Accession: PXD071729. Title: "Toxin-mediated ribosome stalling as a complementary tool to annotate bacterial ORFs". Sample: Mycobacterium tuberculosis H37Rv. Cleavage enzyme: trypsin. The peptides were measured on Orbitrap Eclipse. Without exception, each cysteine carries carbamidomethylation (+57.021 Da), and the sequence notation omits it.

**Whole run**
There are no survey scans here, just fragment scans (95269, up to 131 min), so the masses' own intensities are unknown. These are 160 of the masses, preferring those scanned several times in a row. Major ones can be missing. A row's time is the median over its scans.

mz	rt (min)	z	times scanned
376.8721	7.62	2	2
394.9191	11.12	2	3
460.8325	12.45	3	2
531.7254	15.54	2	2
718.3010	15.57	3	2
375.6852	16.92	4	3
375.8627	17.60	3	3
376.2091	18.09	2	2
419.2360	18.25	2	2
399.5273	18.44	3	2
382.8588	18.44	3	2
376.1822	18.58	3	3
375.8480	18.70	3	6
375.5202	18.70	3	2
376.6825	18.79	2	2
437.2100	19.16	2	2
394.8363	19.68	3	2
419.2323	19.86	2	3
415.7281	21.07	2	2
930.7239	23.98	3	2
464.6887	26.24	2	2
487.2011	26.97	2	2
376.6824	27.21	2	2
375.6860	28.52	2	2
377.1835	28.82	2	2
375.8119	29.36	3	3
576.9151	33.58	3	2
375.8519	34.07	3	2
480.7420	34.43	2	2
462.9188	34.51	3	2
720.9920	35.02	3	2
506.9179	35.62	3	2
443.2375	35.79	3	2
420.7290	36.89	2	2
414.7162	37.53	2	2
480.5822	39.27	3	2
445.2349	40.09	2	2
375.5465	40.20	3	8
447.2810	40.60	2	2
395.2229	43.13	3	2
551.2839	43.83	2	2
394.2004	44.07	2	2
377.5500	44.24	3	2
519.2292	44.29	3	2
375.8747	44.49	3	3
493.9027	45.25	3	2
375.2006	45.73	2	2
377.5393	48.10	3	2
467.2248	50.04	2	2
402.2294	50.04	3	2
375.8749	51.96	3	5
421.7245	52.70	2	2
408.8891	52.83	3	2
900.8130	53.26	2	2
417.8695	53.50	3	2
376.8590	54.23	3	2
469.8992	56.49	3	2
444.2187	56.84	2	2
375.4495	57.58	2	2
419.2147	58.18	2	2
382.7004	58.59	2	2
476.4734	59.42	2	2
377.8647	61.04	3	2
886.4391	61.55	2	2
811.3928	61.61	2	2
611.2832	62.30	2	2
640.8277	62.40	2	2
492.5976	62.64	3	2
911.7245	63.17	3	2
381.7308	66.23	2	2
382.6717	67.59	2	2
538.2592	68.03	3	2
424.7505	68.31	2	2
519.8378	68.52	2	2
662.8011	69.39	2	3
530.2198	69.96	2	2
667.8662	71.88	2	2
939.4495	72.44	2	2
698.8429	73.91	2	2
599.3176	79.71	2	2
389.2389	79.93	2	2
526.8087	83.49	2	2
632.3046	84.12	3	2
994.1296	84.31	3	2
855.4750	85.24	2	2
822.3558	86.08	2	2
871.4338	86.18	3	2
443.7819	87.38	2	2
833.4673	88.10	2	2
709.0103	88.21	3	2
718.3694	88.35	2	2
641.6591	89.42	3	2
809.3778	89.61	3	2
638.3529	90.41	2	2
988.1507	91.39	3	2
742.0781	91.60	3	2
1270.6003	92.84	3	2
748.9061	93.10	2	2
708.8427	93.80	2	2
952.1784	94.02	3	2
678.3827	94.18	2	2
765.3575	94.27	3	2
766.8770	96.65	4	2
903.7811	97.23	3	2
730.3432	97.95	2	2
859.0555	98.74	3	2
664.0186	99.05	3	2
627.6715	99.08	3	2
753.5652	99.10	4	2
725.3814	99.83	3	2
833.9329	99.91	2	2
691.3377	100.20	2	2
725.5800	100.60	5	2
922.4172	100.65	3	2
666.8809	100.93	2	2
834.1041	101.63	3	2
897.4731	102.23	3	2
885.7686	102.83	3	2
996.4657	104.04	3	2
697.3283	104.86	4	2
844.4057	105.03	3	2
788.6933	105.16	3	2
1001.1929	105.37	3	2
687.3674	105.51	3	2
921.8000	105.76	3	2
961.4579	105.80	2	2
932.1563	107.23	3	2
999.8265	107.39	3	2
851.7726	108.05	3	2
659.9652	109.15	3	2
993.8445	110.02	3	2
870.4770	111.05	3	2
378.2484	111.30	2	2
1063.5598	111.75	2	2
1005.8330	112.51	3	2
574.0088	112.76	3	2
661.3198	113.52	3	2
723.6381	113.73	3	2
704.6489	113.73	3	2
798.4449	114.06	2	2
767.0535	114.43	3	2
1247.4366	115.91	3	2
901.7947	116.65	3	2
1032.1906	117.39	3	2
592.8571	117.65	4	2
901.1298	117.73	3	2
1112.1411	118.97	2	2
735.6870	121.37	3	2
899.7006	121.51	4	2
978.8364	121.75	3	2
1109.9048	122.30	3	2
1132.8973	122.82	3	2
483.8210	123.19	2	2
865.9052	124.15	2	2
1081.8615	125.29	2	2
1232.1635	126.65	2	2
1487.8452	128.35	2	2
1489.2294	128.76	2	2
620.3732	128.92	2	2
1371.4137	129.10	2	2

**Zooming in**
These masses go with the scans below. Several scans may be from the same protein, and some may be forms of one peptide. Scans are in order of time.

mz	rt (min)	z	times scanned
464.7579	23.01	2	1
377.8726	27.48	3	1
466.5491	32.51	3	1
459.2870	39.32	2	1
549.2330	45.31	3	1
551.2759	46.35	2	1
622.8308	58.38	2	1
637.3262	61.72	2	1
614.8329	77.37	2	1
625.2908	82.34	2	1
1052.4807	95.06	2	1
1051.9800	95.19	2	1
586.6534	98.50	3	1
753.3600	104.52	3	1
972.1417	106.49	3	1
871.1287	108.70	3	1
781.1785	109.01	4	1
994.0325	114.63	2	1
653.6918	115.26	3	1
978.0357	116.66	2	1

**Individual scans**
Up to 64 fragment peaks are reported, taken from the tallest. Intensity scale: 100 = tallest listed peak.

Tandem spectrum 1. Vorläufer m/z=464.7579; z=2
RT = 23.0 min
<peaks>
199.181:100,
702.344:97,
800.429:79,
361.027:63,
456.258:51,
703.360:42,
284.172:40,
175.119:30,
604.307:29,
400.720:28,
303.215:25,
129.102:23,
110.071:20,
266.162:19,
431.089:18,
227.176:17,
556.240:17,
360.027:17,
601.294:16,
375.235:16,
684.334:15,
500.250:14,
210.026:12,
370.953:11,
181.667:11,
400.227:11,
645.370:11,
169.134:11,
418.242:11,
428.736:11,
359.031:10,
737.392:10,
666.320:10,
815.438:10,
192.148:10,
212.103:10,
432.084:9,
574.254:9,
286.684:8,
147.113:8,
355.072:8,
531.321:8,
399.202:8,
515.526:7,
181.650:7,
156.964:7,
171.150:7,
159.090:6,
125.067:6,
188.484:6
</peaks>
Peptide call: LITTTDHK
Estimated confidence: secure
Source protein: Probable cytochrome c oxidase subunit 1 (ctaD, P9WP71)
Annotation:
* 110.071 = H immonium
* 129.102 = y1-H2O
* 147.113 = y1
* 199.181 = a2
* 227.176 = b2
* 266.162 = y2-H2O
* 284.172 = y2
* 399.202 = y3
* 500.250 = y4
* 601.294 = y5
* 684.334 = y6-H2O
* 702.344 = y6
* 815.438 = y7

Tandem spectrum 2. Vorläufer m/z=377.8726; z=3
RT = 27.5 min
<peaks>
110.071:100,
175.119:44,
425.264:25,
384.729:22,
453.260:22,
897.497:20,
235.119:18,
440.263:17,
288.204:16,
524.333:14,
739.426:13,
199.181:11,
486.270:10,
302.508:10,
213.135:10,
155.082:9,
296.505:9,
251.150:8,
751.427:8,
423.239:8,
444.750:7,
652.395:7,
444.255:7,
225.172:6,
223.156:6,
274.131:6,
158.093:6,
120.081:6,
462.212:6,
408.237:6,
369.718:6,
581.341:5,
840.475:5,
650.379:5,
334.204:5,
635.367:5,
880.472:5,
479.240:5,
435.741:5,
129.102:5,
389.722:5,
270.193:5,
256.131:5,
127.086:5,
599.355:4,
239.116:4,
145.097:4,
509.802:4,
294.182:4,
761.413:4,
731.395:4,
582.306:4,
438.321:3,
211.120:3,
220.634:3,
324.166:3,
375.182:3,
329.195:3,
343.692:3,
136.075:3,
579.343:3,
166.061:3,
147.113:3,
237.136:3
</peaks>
Peptide call: HPGTSQVHLR
Estimated confidence: secure
Source protein: DNA polymerase III subunit alpha (dnaE1, P9WNT7)
Annotation:
* 110.071 = H immonium
* 127.086 = int. PG-CO
* 155.082 = int. PG
* 158.093 = y1-NH3
* 175.119 = y1
* 213.135 = y3++
* 223.156 = int. HL-CO
* 235.119 = b2
* 237.136 = int. VH
* 251.150 = int. HL
* 256.131 = int. PGT
* 270.193 = y2-H2O
* 274.131 = b3-H2O
* 288.204 = y2
* 375.182 = b4-H2O
* 408.237 = y3-NH3
* 425.264 = y3
* 462.212 = b5-H2O
* 524.333 = y4
* 635.367 = y5-NH3
* 652.395 = y5
* 739.426 = y6
* 840.475 = y7
* 880.472 = y8-NH3
* 897.497 = y8

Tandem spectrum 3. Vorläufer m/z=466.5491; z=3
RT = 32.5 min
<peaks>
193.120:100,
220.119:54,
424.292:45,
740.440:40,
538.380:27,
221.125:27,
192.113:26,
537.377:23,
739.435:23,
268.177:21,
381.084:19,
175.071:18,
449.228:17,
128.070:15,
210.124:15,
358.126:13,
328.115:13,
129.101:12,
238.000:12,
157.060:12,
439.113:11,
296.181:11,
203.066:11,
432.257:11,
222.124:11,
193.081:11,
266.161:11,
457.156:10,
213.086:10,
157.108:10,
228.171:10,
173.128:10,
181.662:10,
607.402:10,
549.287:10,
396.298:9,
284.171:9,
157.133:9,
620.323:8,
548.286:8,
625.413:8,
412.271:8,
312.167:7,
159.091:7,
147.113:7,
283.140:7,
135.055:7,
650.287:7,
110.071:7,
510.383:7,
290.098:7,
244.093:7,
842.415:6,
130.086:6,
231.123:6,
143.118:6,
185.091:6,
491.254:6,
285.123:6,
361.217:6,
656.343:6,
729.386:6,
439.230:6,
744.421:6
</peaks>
Peptide call: VPDDEWEDKHK
Estimated confidence: probable
Source protein: DNA polymerase III subunit alpha (dnaE1, P9WNT7)
Annotation:
* 110.071 = H immonium
* 129.101 = y1-H2O
* 130.086 = y1-NH3
* 147.113 = y1
* 159.091 = W immonium
* 266.161 = y2-H2O
* 284.171 = y2
* 412.271 = y3
* 656.343 = y5
* 842.415 = y6

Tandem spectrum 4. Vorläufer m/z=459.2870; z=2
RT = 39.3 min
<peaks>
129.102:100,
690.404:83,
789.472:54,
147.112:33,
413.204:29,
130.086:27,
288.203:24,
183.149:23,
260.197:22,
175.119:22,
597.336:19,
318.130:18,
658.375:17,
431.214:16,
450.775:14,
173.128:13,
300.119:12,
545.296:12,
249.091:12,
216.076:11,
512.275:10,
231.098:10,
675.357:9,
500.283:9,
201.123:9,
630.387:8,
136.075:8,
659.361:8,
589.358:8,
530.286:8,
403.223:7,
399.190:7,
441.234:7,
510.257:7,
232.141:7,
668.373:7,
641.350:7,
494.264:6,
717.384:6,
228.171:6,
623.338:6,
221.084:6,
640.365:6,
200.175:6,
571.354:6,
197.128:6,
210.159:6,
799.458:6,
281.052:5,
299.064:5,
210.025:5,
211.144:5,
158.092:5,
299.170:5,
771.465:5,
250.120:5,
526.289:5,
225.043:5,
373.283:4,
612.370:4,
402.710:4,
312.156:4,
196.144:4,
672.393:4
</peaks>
Peptide call: KVTESLIK
Estimated confidence: secure
Source protein: DNA polymerase III subunit alpha (dnaE1, P9WNT7)
Annotation:
* 129.102 = y1-H2O
* 130.086 = y1-NH3
* 147.112 = y1
* 200.175 = a2
* 210.159 = b2-H2O
* 211.144 = b2-NH3
* 228.171 = b2
* 260.197 = y2
* 300.119 = int. TES-H2O
* 318.130 = int. TES
* 373.283 = y3
* 431.214 = int. TESL
* 441.234 = b4-NH3
* 450.775 = precursor-NH3++
* 545.296 = b5
* 571.354 = y5-H2O
* 589.358 = y5
* 630.387 = a6
* 640.365 = b6-H2O
* 641.350 = b6-NH3
* 658.375 = b6
* 672.393 = y6-H2O
* 690.404 = y6
* 771.465 = b7
* 789.472 = y7

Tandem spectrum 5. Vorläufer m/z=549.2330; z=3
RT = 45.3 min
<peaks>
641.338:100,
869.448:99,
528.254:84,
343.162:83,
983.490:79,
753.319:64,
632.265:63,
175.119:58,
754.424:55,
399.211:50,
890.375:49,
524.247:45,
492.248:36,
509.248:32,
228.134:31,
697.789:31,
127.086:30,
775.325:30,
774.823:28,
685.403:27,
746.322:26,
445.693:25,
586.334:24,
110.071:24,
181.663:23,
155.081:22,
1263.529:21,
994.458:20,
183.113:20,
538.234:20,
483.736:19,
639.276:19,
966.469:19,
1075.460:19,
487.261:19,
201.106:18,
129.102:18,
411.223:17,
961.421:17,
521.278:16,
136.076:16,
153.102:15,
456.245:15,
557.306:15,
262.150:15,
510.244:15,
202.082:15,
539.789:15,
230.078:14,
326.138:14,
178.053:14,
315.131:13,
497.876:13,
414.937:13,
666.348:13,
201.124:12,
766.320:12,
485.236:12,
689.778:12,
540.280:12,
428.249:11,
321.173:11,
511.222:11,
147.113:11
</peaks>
Peptide call: PGPMGMNAHNDYADR
Estimated confidence: secure
Source protein: DNA polymerase III subunit alpha (dnaE1, P9WNT7)
Annotation:
* 110.071 = H immonium
* 127.086 = a2
* 136.076 = Y immonium
* 155.081 = b2
* 175.119 = y1
* 445.693 = y7++
* 497.876 = y13+++
* 524.247 = y4
* 538.234 = y9++
* 632.265 = y11++
* 639.276 = y5
* 697.789 = y12++
* 746.322 = y13++
* 753.319 = y6
* 766.320 = y14-NH3++
* 774.823 = y14++
* 775.325 = y14++ isotope
* 890.375 = y7
* 961.421 = y8
* 1075.460 = y9
* 1263.529 = y11

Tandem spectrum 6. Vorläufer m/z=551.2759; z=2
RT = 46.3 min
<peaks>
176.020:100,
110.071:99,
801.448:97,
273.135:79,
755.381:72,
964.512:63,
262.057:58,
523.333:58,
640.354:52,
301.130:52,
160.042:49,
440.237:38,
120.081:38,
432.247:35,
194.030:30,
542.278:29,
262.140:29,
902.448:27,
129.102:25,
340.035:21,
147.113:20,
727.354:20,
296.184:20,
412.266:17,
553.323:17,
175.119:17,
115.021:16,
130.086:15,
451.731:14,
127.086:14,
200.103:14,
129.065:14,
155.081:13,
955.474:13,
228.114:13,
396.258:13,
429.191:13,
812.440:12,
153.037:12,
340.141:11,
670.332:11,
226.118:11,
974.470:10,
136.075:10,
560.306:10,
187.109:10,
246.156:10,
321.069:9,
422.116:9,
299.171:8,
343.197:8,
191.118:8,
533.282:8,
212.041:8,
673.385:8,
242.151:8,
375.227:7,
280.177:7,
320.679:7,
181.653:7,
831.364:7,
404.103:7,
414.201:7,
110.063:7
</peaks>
Peptide call: AGAFDSLGHAR
Estimated confidence: secure
Source protein: DNA polymerase III subunit alpha (dnaE1, P9WNT7)
Annotation:
* 110.071 = H immonium
* 120.081 = F immonium
* 129.065 = b2
* 175.119 = y1
* 200.103 = b3
* 246.156 = y2
* 320.679 = y6++
* 440.237 = y4
* 451.731 = y8++
* 553.323 = y5
* 640.354 = y6
* 755.381 = y7
* 902.448 = y8
* 955.474 = y9-H2O
Looks chimeric with: HYGALQGLDK [z=2] - y1 147.113, y2 262.140, b2 301.130, y3 375.227, b4 429.191, y4 432.247, y5 560.306, b6 670.332, y6 673.385, b7 727.354, y8 801.448, y9 964.512

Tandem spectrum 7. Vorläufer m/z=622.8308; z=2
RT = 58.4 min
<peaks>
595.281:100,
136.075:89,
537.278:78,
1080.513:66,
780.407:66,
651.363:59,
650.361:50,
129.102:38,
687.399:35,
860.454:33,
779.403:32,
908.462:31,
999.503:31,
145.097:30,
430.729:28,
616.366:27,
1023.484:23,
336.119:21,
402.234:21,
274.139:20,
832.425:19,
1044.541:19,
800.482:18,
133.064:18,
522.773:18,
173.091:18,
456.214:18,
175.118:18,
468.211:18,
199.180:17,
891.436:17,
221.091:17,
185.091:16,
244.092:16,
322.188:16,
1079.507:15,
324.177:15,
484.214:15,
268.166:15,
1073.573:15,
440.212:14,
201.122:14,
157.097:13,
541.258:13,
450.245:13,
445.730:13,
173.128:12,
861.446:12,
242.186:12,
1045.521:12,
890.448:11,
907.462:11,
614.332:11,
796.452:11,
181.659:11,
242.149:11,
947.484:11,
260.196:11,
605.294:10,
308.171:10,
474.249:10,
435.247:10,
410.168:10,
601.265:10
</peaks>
Peptide call: VTPSPALM(ox)GDLK
Estimated confidence: probable
Source protein: DNA polymerase III subunit alpha (dnaE1, P9WNT7)
Annotation:
* 129.102 = y1-H2O
* 173.128 = a2
* 201.122 = b2
* 242.186 = y2-H2O
* 260.196 = y2
* 430.729 = y8++
* 474.249 = y9++
* 522.773 = y10++
* 796.452 = y8-CH4SO
* 860.454 = y8
* 947.484 = y9
* 1044.541 = y10
Looks chimeric with: YGDQEISQFR [z=2] - y1 175.118, b2 221.091, y2 322.188, b3 336.119, y3 450.245, y4 537.278, y5 650.361, y6 779.403, y7 907.462, y9 1079.507

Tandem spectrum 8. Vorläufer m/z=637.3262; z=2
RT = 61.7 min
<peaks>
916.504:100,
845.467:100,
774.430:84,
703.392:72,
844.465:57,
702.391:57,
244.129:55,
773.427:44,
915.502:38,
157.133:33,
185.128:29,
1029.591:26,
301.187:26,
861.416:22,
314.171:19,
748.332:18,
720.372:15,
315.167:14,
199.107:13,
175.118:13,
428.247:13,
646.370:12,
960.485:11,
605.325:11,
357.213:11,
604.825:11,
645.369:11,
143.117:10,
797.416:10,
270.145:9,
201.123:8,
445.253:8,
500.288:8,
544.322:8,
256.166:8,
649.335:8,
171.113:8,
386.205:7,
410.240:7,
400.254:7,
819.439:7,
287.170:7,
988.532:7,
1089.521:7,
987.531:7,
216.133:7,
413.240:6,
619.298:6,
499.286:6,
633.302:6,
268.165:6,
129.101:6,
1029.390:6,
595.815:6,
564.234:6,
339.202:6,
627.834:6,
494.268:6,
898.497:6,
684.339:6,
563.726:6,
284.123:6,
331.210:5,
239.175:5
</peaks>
Peptide call: ALEVLDNAM(ox)PGK
Estimated confidence: secure
Source protein: Ribonuclease 3 (rnc, P9WH03)
Annotation:
* 129.101 = y1-H2O
* 157.133 = a2
* 185.128 = b2
* 301.187 = y3
* 314.171 = b3
* 413.240 = b4
* 605.325 = precursor-CH4SO++
* 633.302 = y6
* 748.332 = y7
* 797.416 = y8-CH4SO
* 861.416 = y8
* 960.485 = y9
* 1089.521 = y10
Looks chimeric with: SGVLAAAGTVNGVR [z=2] - y1 175.118, b3 244.129, y3 331.210, b4 357.213, b5 428.247, y4 445.253, b6 499.286, y5 544.322, y6 645.369, y7 702.391, y8 773.427, y9 844.465, y10 915.502

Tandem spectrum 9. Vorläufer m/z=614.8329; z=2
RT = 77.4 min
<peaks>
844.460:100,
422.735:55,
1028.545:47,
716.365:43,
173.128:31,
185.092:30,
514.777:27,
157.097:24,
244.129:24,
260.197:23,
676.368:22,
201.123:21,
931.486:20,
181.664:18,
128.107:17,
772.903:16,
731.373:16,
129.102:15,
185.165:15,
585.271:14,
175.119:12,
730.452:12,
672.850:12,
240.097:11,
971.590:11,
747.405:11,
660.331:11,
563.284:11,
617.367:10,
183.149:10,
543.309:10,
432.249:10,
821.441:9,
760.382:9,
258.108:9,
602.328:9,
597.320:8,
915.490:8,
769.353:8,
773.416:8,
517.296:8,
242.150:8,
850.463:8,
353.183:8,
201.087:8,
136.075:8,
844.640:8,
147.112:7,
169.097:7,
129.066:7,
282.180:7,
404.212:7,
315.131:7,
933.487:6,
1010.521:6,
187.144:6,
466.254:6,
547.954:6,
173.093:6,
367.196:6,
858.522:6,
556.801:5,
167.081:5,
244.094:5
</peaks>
Against scan 7, the neutral mass is about 16.00 Da lighter. Recurring here: that scan's b2 and y2. Moved by the same mass, divided by the ion's charge: that scan's y8 to 844.460, y8++ to 422.735, y9 to 931.486, y9++ to 466.254, y10 to 1028.545.
Peptide call: VTPSPALMGDLK
Estimated confidence: secure
Source protein: DNA polymerase III subunit alpha (dnaE1, P9WNT7)
Annotation:
* 129.102 = y1-H2O
* 147.112 = y1
* 157.097 = int. PS-CO
* 167.081 = int. PS-H2O
* 169.097 = int. PA
* 173.128 = a2
* 185.092 = int. PS
* 201.123 = b2
* 260.197 = y2
* 282.180 = int. PAL
* 353.183 = int. PSPA
* 367.196 = b4-H2O
* 422.735 = y8++
* 432.249 = y4
* 466.254 = y9++
* 514.777 = y10++
* 563.284 = y5
* 585.271 = int. PALMGD
* 676.368 = y6
* 747.405 = y7
* 844.460 = y8
* 931.486 = y9
* 1010.521 = y10-H2O
* 1028.545 = y10

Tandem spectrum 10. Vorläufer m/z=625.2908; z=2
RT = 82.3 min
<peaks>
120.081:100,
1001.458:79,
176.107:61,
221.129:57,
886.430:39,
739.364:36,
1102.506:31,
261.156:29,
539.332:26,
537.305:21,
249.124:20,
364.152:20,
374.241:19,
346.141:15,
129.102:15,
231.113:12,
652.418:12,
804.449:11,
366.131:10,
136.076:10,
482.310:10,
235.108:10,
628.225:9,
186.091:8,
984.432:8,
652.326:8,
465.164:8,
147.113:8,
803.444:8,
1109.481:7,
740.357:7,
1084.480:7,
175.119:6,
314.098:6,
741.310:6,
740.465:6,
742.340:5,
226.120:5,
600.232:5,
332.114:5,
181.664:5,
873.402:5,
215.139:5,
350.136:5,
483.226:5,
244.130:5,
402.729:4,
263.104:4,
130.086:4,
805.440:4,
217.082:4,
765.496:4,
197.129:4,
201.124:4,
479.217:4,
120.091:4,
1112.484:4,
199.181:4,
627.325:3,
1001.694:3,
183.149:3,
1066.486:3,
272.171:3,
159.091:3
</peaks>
Peptide call: FTDFSDYLNK
Estimated confidence: secure
Source protein: DNA polymerase III subunit alpha (dnaE1, P9WNT7)
Annotation:
* 120.081 = F immonium
* 129.102 = y1-H2O
* 130.086 = y1-NH3
* 136.076 = Y immonium
* 147.113 = y1
* 217.082 = int. TD
* 221.129 = a2
* 231.113 = b2-H2O
* 235.108 = int. FS
* 244.130 = y2-NH3
* 249.124 = b2
* 261.156 = y2
* 263.104 = int. DF
* 346.141 = b3-H2O
* 350.136 = int. DFS
* 364.152 = b3
* 366.131 = int. SDY
* 374.241 = y3
* 465.164 = int. DFSD
* 479.217 = int. SDYL
* 537.305 = y4
* 652.326 = y5
* 739.364 = y6
* 886.430 = y7
* 984.432 = y8-NH3
* 1001.458 = y8
* 1102.506 = y9

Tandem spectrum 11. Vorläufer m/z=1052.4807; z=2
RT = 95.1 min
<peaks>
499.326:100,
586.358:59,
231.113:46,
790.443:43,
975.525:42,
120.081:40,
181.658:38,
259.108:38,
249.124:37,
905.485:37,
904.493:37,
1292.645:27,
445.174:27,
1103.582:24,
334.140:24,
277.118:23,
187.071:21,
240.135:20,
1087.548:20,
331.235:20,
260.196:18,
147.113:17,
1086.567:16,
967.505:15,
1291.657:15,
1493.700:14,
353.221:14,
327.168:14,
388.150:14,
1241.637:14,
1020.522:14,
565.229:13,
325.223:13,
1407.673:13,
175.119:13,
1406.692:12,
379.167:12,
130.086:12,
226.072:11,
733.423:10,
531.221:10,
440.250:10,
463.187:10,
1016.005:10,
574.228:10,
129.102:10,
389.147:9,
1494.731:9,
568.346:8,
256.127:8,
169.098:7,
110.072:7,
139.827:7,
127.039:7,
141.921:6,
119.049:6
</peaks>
Peptide call: EFEGFSDGMQANGFSPAAIK selected as M+1
Estimated confidence: secure
Source protein: DNA polymerase III subunit alpha (dnaE1, P9WNT7)
Annotation:
* 120.081 = F immonium
* 129.102 = y1-H2O
* 130.086 = y1-NH3
* 147.113 = y1
* 169.098 = int. PA
* 187.071 = int. EG
* 240.135 = int. PAA
* 249.124 = a2
* 259.108 = b2-H2O
* 260.196 = y2
* 277.118 = b2
* 327.168 = int. SPAA
* 331.235 = y3
* 334.140 = int. FEG
* 353.221 = int. PAAI
* 388.150 = b3-H2O
* 445.174 = b4-H2O
* 463.187 = b4
* 499.326 = y5
* 568.346 = y6-H2O
* 586.358 = y6
* 733.423 = y7
* 790.443 = y8
* 904.493 = y9
* 975.525 = y10
* 1086.567 = y11-NH3
* 1103.582 = y11
* 1291.657 = y13
* 1406.692 = y14
* 1493.700 = y15

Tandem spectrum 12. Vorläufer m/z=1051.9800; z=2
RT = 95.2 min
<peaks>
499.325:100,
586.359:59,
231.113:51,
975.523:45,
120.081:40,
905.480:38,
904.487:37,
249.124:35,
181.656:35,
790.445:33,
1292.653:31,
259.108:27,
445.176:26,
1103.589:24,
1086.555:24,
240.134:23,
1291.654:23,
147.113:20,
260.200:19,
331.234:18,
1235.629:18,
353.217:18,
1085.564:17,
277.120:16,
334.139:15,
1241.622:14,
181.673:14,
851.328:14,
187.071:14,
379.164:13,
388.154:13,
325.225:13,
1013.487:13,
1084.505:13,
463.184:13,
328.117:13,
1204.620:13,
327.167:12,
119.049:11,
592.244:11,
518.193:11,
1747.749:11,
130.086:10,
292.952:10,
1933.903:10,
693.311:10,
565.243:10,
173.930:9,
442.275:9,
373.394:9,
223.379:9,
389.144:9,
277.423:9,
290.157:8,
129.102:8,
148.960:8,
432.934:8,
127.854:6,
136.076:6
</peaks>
Peptide call: EFEGFSDGMQANGFSPAAIK
Estimated confidence: secure
Source protein: DNA polymerase III subunit alpha (dnaE1, P9WNT7)
Annotation:
* 120.081 = F immonium
* 129.102 = y1-H2O
* 130.086 = y1-NH3
* 147.113 = y1
* 187.071 = int. EG
* 240.134 = int. PAA
* 249.124 = a2
* 259.108 = b2-H2O
* 260.200 = y2
* 277.120 = b2
* 327.167 = int. SPAA
* 331.234 = y3
* 334.139 = int. FEG
* 353.217 = int. PAAI
* 388.154 = b3-H2O
* 445.176 = b4-H2O
* 463.184 = b4
* 499.325 = y5
* 586.359 = y6
* 592.244 = b5-H2O
* 790.445 = y8
* 851.328 = b8-H2O
* 904.487 = y9
* 975.523 = y10
* 1085.564 = y11-H2O
* 1086.555 = y11-NH3
* 1103.589 = y11
* 1291.654 = y13
* 1292.653 = y13 isotope

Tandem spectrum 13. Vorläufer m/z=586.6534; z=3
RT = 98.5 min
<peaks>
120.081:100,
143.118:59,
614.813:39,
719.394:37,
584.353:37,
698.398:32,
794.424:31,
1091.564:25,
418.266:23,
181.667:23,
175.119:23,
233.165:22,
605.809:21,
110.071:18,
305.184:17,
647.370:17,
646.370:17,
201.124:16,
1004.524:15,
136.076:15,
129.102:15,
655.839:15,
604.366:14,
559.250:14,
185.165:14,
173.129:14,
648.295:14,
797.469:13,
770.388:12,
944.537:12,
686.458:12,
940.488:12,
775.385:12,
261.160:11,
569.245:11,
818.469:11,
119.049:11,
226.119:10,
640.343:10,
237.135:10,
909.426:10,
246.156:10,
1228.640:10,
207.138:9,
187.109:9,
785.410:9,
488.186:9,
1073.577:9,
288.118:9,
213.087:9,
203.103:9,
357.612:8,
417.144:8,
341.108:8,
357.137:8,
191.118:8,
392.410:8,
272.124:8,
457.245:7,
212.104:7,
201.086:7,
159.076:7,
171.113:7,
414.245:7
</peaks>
Peptide call: GLFLVHSDAVDSVLGTK
Estimated confidence: secure
Source protein: DNA polymerase III subunit alpha (dnaE1, P9WNT7)
Annotation:
* 110.071 = H immonium
* 120.081 = F immonium
* 129.102 = y1-H2O
* 143.118 = a2
* 159.076 = int. GT
* 171.113 = b2
* 187.109 = int. SV
* 201.124 = y4-NH3++
* 233.165 = int. LF-CO
* 237.135 = int. VH
* 261.160 = int. LF
* 305.184 = y3
* 418.266 = y4
* 604.366 = y6
* 605.809 = y12-H2O++
* 614.813 = y12++
* 655.839 = y13-NH3++
* 719.394 = y7
* 785.410 = y15-H2O++
* 794.424 = y15++
* 818.469 = y8
* 940.488 = b9
* 1004.524 = y10
* 1091.564 = y11
Looks chimeric with: DTAEAVVEFVNPIQAR [z=3] - y1 175.119, y2 246.156, b3 288.118, y5 584.353, y6 698.398, y7 797.469, y8 944.537, y9 1073.577

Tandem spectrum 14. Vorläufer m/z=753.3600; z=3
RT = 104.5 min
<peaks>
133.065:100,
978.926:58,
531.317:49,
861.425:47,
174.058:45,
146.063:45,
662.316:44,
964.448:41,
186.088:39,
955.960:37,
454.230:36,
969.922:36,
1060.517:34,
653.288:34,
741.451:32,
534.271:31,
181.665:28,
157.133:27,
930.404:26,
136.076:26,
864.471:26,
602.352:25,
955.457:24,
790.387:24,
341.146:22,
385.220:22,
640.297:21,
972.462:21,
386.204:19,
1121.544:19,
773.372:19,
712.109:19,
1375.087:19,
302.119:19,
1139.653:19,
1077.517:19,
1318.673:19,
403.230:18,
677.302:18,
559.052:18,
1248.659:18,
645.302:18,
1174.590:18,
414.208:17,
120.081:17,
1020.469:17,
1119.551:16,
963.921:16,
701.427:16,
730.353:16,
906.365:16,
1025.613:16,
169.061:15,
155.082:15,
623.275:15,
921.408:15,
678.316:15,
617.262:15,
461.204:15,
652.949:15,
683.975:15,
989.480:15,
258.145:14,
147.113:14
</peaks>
Peptide call: ANYPAEYMAGLLTSVGDDKDK
Estimated confidence: probable
Source protein: DNA polymerase III subunit alpha (dnaE1, P9WNT7)
Annotation:
* 136.076 = Y immonium
* 147.113 = y1
* 169.061 = b2-NH3
* 186.088 = b2
* 677.302 = y6
* 955.457 = y18++
* 955.960 = y18++ isotope
* 964.448 = y9
* 1060.517 = y10-NH3
* 1077.517 = y10
* 1318.673 = y13

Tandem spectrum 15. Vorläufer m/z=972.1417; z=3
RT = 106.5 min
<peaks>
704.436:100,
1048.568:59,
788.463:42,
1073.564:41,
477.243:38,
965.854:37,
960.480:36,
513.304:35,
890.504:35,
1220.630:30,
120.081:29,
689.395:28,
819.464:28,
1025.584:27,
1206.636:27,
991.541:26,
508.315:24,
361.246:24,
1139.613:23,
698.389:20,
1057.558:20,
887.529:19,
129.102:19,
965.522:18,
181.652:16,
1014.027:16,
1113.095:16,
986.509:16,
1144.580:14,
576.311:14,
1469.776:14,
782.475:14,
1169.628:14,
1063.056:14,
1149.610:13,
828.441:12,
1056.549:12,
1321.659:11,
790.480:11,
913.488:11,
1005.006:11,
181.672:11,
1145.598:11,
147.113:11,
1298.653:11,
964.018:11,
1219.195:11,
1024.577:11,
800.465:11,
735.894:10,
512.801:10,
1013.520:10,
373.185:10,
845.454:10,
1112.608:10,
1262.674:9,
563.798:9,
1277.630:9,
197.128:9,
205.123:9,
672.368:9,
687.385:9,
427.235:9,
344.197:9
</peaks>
Peptide call: KAEALGQFDLFGSNDDGTGTADPVFTIK
Estimated confidence: secure
Source protein: DNA polymerase III subunit alpha (dnaE1, P9WNT7)
Annotation:
* 120.081 = F immonium
* 129.102 = y1-H2O
* 147.113 = y1
* 197.128 = int. PV
* 344.197 = int. PVF
* 361.246 = y3
* 508.315 = y4
* 513.304 = b5
* 698.389 = b7
* 704.436 = y6
* 819.464 = y7
* 845.454 = b8
* 890.504 = y8
* 960.480 = b9
* 991.541 = y9
* 1048.568 = y10
* 1056.549 = b10-NH3
* 1073.564 = b10
* 1149.610 = y11
* 1206.636 = y12
* 1220.630 = b11
* 1321.659 = y13
Looks chimeric with: KPFQSVIADTGISVSEIDHVVLVGGSTR [z=3] - y5 477.243, y6 576.311, b6 687.385, y7 689.395, y8 788.463, b7 800.465, y9 887.529, y11 1139.613

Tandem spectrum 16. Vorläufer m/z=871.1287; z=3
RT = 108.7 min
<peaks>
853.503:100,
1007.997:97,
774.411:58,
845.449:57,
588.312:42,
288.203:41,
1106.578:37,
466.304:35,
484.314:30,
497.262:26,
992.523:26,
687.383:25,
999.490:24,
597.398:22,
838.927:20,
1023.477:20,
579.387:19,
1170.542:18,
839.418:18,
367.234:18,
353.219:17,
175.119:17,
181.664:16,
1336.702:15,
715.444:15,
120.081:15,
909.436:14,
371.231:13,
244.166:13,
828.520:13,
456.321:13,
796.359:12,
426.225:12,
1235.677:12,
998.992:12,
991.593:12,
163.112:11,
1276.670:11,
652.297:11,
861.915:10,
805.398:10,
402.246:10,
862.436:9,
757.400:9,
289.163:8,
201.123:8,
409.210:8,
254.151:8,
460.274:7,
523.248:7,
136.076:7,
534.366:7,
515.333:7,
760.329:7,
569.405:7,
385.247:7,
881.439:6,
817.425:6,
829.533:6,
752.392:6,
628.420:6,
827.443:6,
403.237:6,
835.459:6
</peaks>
Peptide call: LGITVLPPDVNESGLNFASVGQDIR
Estimated confidence: secure
Source protein: DNA polymerase III subunit alpha (dnaE1, P9WNT7)
Annotation:
* 120.081 = F immonium
* 175.119 = y1
* 201.123 = int. TV
* 288.203 = y2
* 367.234 = b4-H2O
* 371.231 = int. GITV
* 385.247 = b4
* 409.210 = int. PPDV
* 456.321 = a5
* 466.304 = b5-H2O
* 484.314 = b5
* 569.405 = a6
* 579.387 = b6-H2O
* 588.312 = y5
* 597.398 = b6
* 652.297 = int. PPDVNE
* 687.383 = y6
* 774.411 = y7
* 827.443 = y8-H2O
* 845.449 = y8
* 992.523 = y9
* 998.992 = y19-H2O++
* 999.490 = y19-NH3++
* 1007.997 = y19++
* 1276.670 = y12
Looks chimeric with: M(ox)PCTEDYLSLILNR [z=2] - y2 289.163, y3 402.246, y4 515.333, y5 628.420, y6 715.444, y8 991.593

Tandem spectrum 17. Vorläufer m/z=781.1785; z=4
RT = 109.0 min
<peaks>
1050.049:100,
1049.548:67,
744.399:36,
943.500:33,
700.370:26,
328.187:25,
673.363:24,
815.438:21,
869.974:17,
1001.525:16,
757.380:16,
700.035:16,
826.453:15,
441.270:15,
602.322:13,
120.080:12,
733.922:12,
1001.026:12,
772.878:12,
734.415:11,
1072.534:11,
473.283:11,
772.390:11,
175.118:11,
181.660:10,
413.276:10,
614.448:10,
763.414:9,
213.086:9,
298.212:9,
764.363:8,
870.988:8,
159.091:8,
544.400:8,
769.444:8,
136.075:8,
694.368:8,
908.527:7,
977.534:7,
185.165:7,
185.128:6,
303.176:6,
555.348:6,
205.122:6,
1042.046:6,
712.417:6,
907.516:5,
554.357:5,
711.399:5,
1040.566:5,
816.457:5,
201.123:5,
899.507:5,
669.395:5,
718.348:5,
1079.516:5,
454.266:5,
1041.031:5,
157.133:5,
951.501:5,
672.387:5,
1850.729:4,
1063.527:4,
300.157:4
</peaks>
Peptide call: IALIANDLTVPDFSNAEVERPLAVSLPTR
Estimated confidence: probable
Source protein: DNA polymerase III subunit alpha (dnaE1, P9WNT7)
Annotation:
* 120.080 = F immonium
* 157.133 = a2
* 175.118 = y1
* 185.128 = b2
* 298.212 = b3
* 300.157 = int. AEV
* 328.187 = y6-NH3++
* 555.348 = y10++
* 669.395 = y12++
* 694.368 = b7-NH3
* 700.035 = y19+++
* 700.370 = y19+++ isotope
* 711.399 = b7
* 733.922 = y13++
* 769.444 = y14++
* 826.453 = y15++
* 869.974 = y16++
* 907.516 = b9-H2O
* 943.500 = y17++
* 1001.026 = y18++
* 1001.525 = y18++ isotope
* 1041.031 = y19-NH3++
* 1049.548 = y19++
* 1050.049 = y19++ isotope

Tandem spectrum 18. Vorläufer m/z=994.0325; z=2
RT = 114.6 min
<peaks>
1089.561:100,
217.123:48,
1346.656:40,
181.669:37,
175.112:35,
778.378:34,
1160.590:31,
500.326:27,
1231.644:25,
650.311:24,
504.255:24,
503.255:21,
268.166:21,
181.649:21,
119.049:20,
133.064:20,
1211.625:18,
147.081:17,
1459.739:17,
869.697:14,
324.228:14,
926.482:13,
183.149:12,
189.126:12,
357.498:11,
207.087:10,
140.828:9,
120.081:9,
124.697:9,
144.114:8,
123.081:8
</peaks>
Peptide call: LFGPLLDAAPTLGAGLDW(diox)K
Estimated confidence: outside chance
Source protein: Ribonuclease 3 (rnc, P9WH03), if the peptide is right
Annotation:
* 120.081 = F immonium
* 268.166 = int. GPL
* 324.228 = int. PLL
* 650.311 = y5
* 778.378 = y7
* 1089.561 = y10
* 1160.590 = y11
* 1231.644 = y12
* 1346.656 = y13
* 1459.739 = y14

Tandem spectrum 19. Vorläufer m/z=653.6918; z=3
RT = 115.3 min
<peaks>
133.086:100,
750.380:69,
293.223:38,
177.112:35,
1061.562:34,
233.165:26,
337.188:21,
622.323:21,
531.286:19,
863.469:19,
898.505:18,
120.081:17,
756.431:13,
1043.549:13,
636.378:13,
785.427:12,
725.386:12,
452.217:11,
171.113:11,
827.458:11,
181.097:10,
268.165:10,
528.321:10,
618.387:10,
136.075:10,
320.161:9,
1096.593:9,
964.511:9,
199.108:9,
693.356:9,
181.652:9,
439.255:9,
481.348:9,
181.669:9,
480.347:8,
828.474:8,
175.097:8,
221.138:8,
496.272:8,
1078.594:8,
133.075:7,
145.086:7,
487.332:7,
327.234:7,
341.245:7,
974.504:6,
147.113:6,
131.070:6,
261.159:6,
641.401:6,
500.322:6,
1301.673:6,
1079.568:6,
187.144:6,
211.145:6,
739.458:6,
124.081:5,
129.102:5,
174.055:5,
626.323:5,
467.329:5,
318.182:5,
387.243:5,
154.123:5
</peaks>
Peptide call: LFGPLLDAAPTLGAGLDW(kyn)K
Estimated confidence: probable
Source protein: Ribonuclease 3 (rnc, P9WH03)
Annotation:
* 120.081 = F immonium
* 129.102 = y1-H2O
* 147.113 = y1
* 171.113 = int. LG
* 181.097 = int. PT-H2O
* 199.108 = int. PT
* 211.145 = int. PL
* 233.165 = a2
* 261.159 = b2
* 268.165 = int. GPL
* 318.182 = b3
* 320.161 = y2-NH3
* 337.188 = y2
* 439.255 = int. PLLD
* 452.217 = y3
* 500.322 = a5
* 528.321 = b5
* 531.286 = y10++
* 622.323 = y5
* 641.401 = b6
* 693.356 = y6
* 750.380 = y7
* 756.431 = b7
* 827.458 = b8
* 863.469 = y8
* 898.505 = b9
* 964.511 = y9
* 1043.549 = y10-H2O
* 1061.562 = y10
* 1078.594 = b11-H2O
* 1096.593 = b11

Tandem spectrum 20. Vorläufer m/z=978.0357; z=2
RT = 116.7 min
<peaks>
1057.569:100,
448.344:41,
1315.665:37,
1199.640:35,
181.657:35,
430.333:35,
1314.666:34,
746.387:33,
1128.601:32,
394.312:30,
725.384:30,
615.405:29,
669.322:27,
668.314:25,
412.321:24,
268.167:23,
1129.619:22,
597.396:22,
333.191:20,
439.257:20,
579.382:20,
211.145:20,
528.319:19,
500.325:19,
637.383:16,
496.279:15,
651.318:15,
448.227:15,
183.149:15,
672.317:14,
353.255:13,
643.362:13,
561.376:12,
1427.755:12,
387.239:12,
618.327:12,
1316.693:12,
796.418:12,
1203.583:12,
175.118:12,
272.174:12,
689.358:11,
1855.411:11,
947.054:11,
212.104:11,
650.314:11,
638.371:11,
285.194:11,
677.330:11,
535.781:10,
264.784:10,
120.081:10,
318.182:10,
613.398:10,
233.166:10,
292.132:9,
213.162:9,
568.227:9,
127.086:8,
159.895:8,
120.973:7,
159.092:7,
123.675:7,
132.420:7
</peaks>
Relative to scan 19, this peptide measures about 4.00 Da lighter. Recurring here: that scan's b3 and b5. Moved by the same mass: scan 19's y2 to 333.191, y3 to 448.227, y5 to 618.327, y6 to 689.358, y7 to 746.387.
Peptide call: LFGPLLDAAPTLGAGLDWK
Estimated confidence: secure
Source protein: Ribonuclease 3 (rnc, P9WH03)
Annotation:
* 120.081 = F immonium
* 159.092 = W immonium
* 233.166 = a2
* 268.167 = int. GPL
* 318.182 = b3
* 333.191 = y2
* 439.257 = int. PLLD
* 448.227 = y3
* 500.325 = a5
* 528.319 = b5
* 618.327 = y5
* 689.358 = y6
* 746.387 = y7
* 1057.569 = y10
* 1128.601 = y11
* 1199.640 = y12
* 1314.666 = y13
* 1315.665 = y13 isotope
* 1427.755 = y14

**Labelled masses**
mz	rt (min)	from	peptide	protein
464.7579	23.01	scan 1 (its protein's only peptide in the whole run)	LITTTDHK	ctaD (rests on one peptide)
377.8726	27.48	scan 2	HPGTSQVHLR	dnaE1
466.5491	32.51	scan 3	VPDDEWEDKHK	dnaE1
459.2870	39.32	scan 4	KVTESLIK	dnaE1
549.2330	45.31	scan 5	PGPMGMNAHNDYADR	dnaE1
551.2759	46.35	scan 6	AGAFDSLGHAR	dnaE1
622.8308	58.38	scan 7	VTPSPALM(ox)GDLK	dnaE1
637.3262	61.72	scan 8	ALEVLDNAM(ox)PGK	rnc
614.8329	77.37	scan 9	VTPSPALMGDLK	dnaE1
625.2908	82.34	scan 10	FTDFSDYLNK	dnaE1
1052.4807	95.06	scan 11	EFEGFSDGMQANGFSPAAIK selected as M+1	dnaE1
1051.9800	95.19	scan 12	EFEGFSDGMQANGFSPAAIK	dnaE1
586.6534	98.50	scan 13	GLFLVHSDAVDSVLGTK	dnaE1
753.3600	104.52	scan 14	ANYPAEYMAGLLTSVGDDKDK	dnaE1
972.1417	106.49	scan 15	KAEALGQFDLFGSNDDGTGTADPVFTIK	dnaE1
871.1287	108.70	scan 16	LGITVLPPDVNESGLNFASVGQDIR	dnaE1
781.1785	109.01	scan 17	IALIANDLTVPDFSNAEVERPLAVSLPTR	dnaE1
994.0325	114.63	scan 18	LFGPLLDAAPTLGAGLDW(diox)K (only a guess)	rnc, if the peptide is right
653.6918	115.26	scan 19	LFGPLLDAAPTLGAGLDW(kyn)K	rnc
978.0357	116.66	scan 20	LFGPLLDAAPTLGAGLDWK	rnc

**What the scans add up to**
- Scans 2, 3, 4, 5, 6, 7, 9, 10, 11, 12, 13, 14, 15, 16 and 17: 13 peptides of DNA polymerase III subunit alpha (dnaE1, P9WNT7). These scans cover residues 668-682, 750-769, 803-823, 834-858, 885-894, 903-921, 923-978, 1091-1119, 1136-1145 and 1163-1174 of its 1184 residues.
- Scans 8, 19 and 20: 2 peptides of Ribonuclease 3 (rnc, P9WH03). These scans cover residues 145-163 and 226-237 of its 240 residues. Scan 18 may belong here too.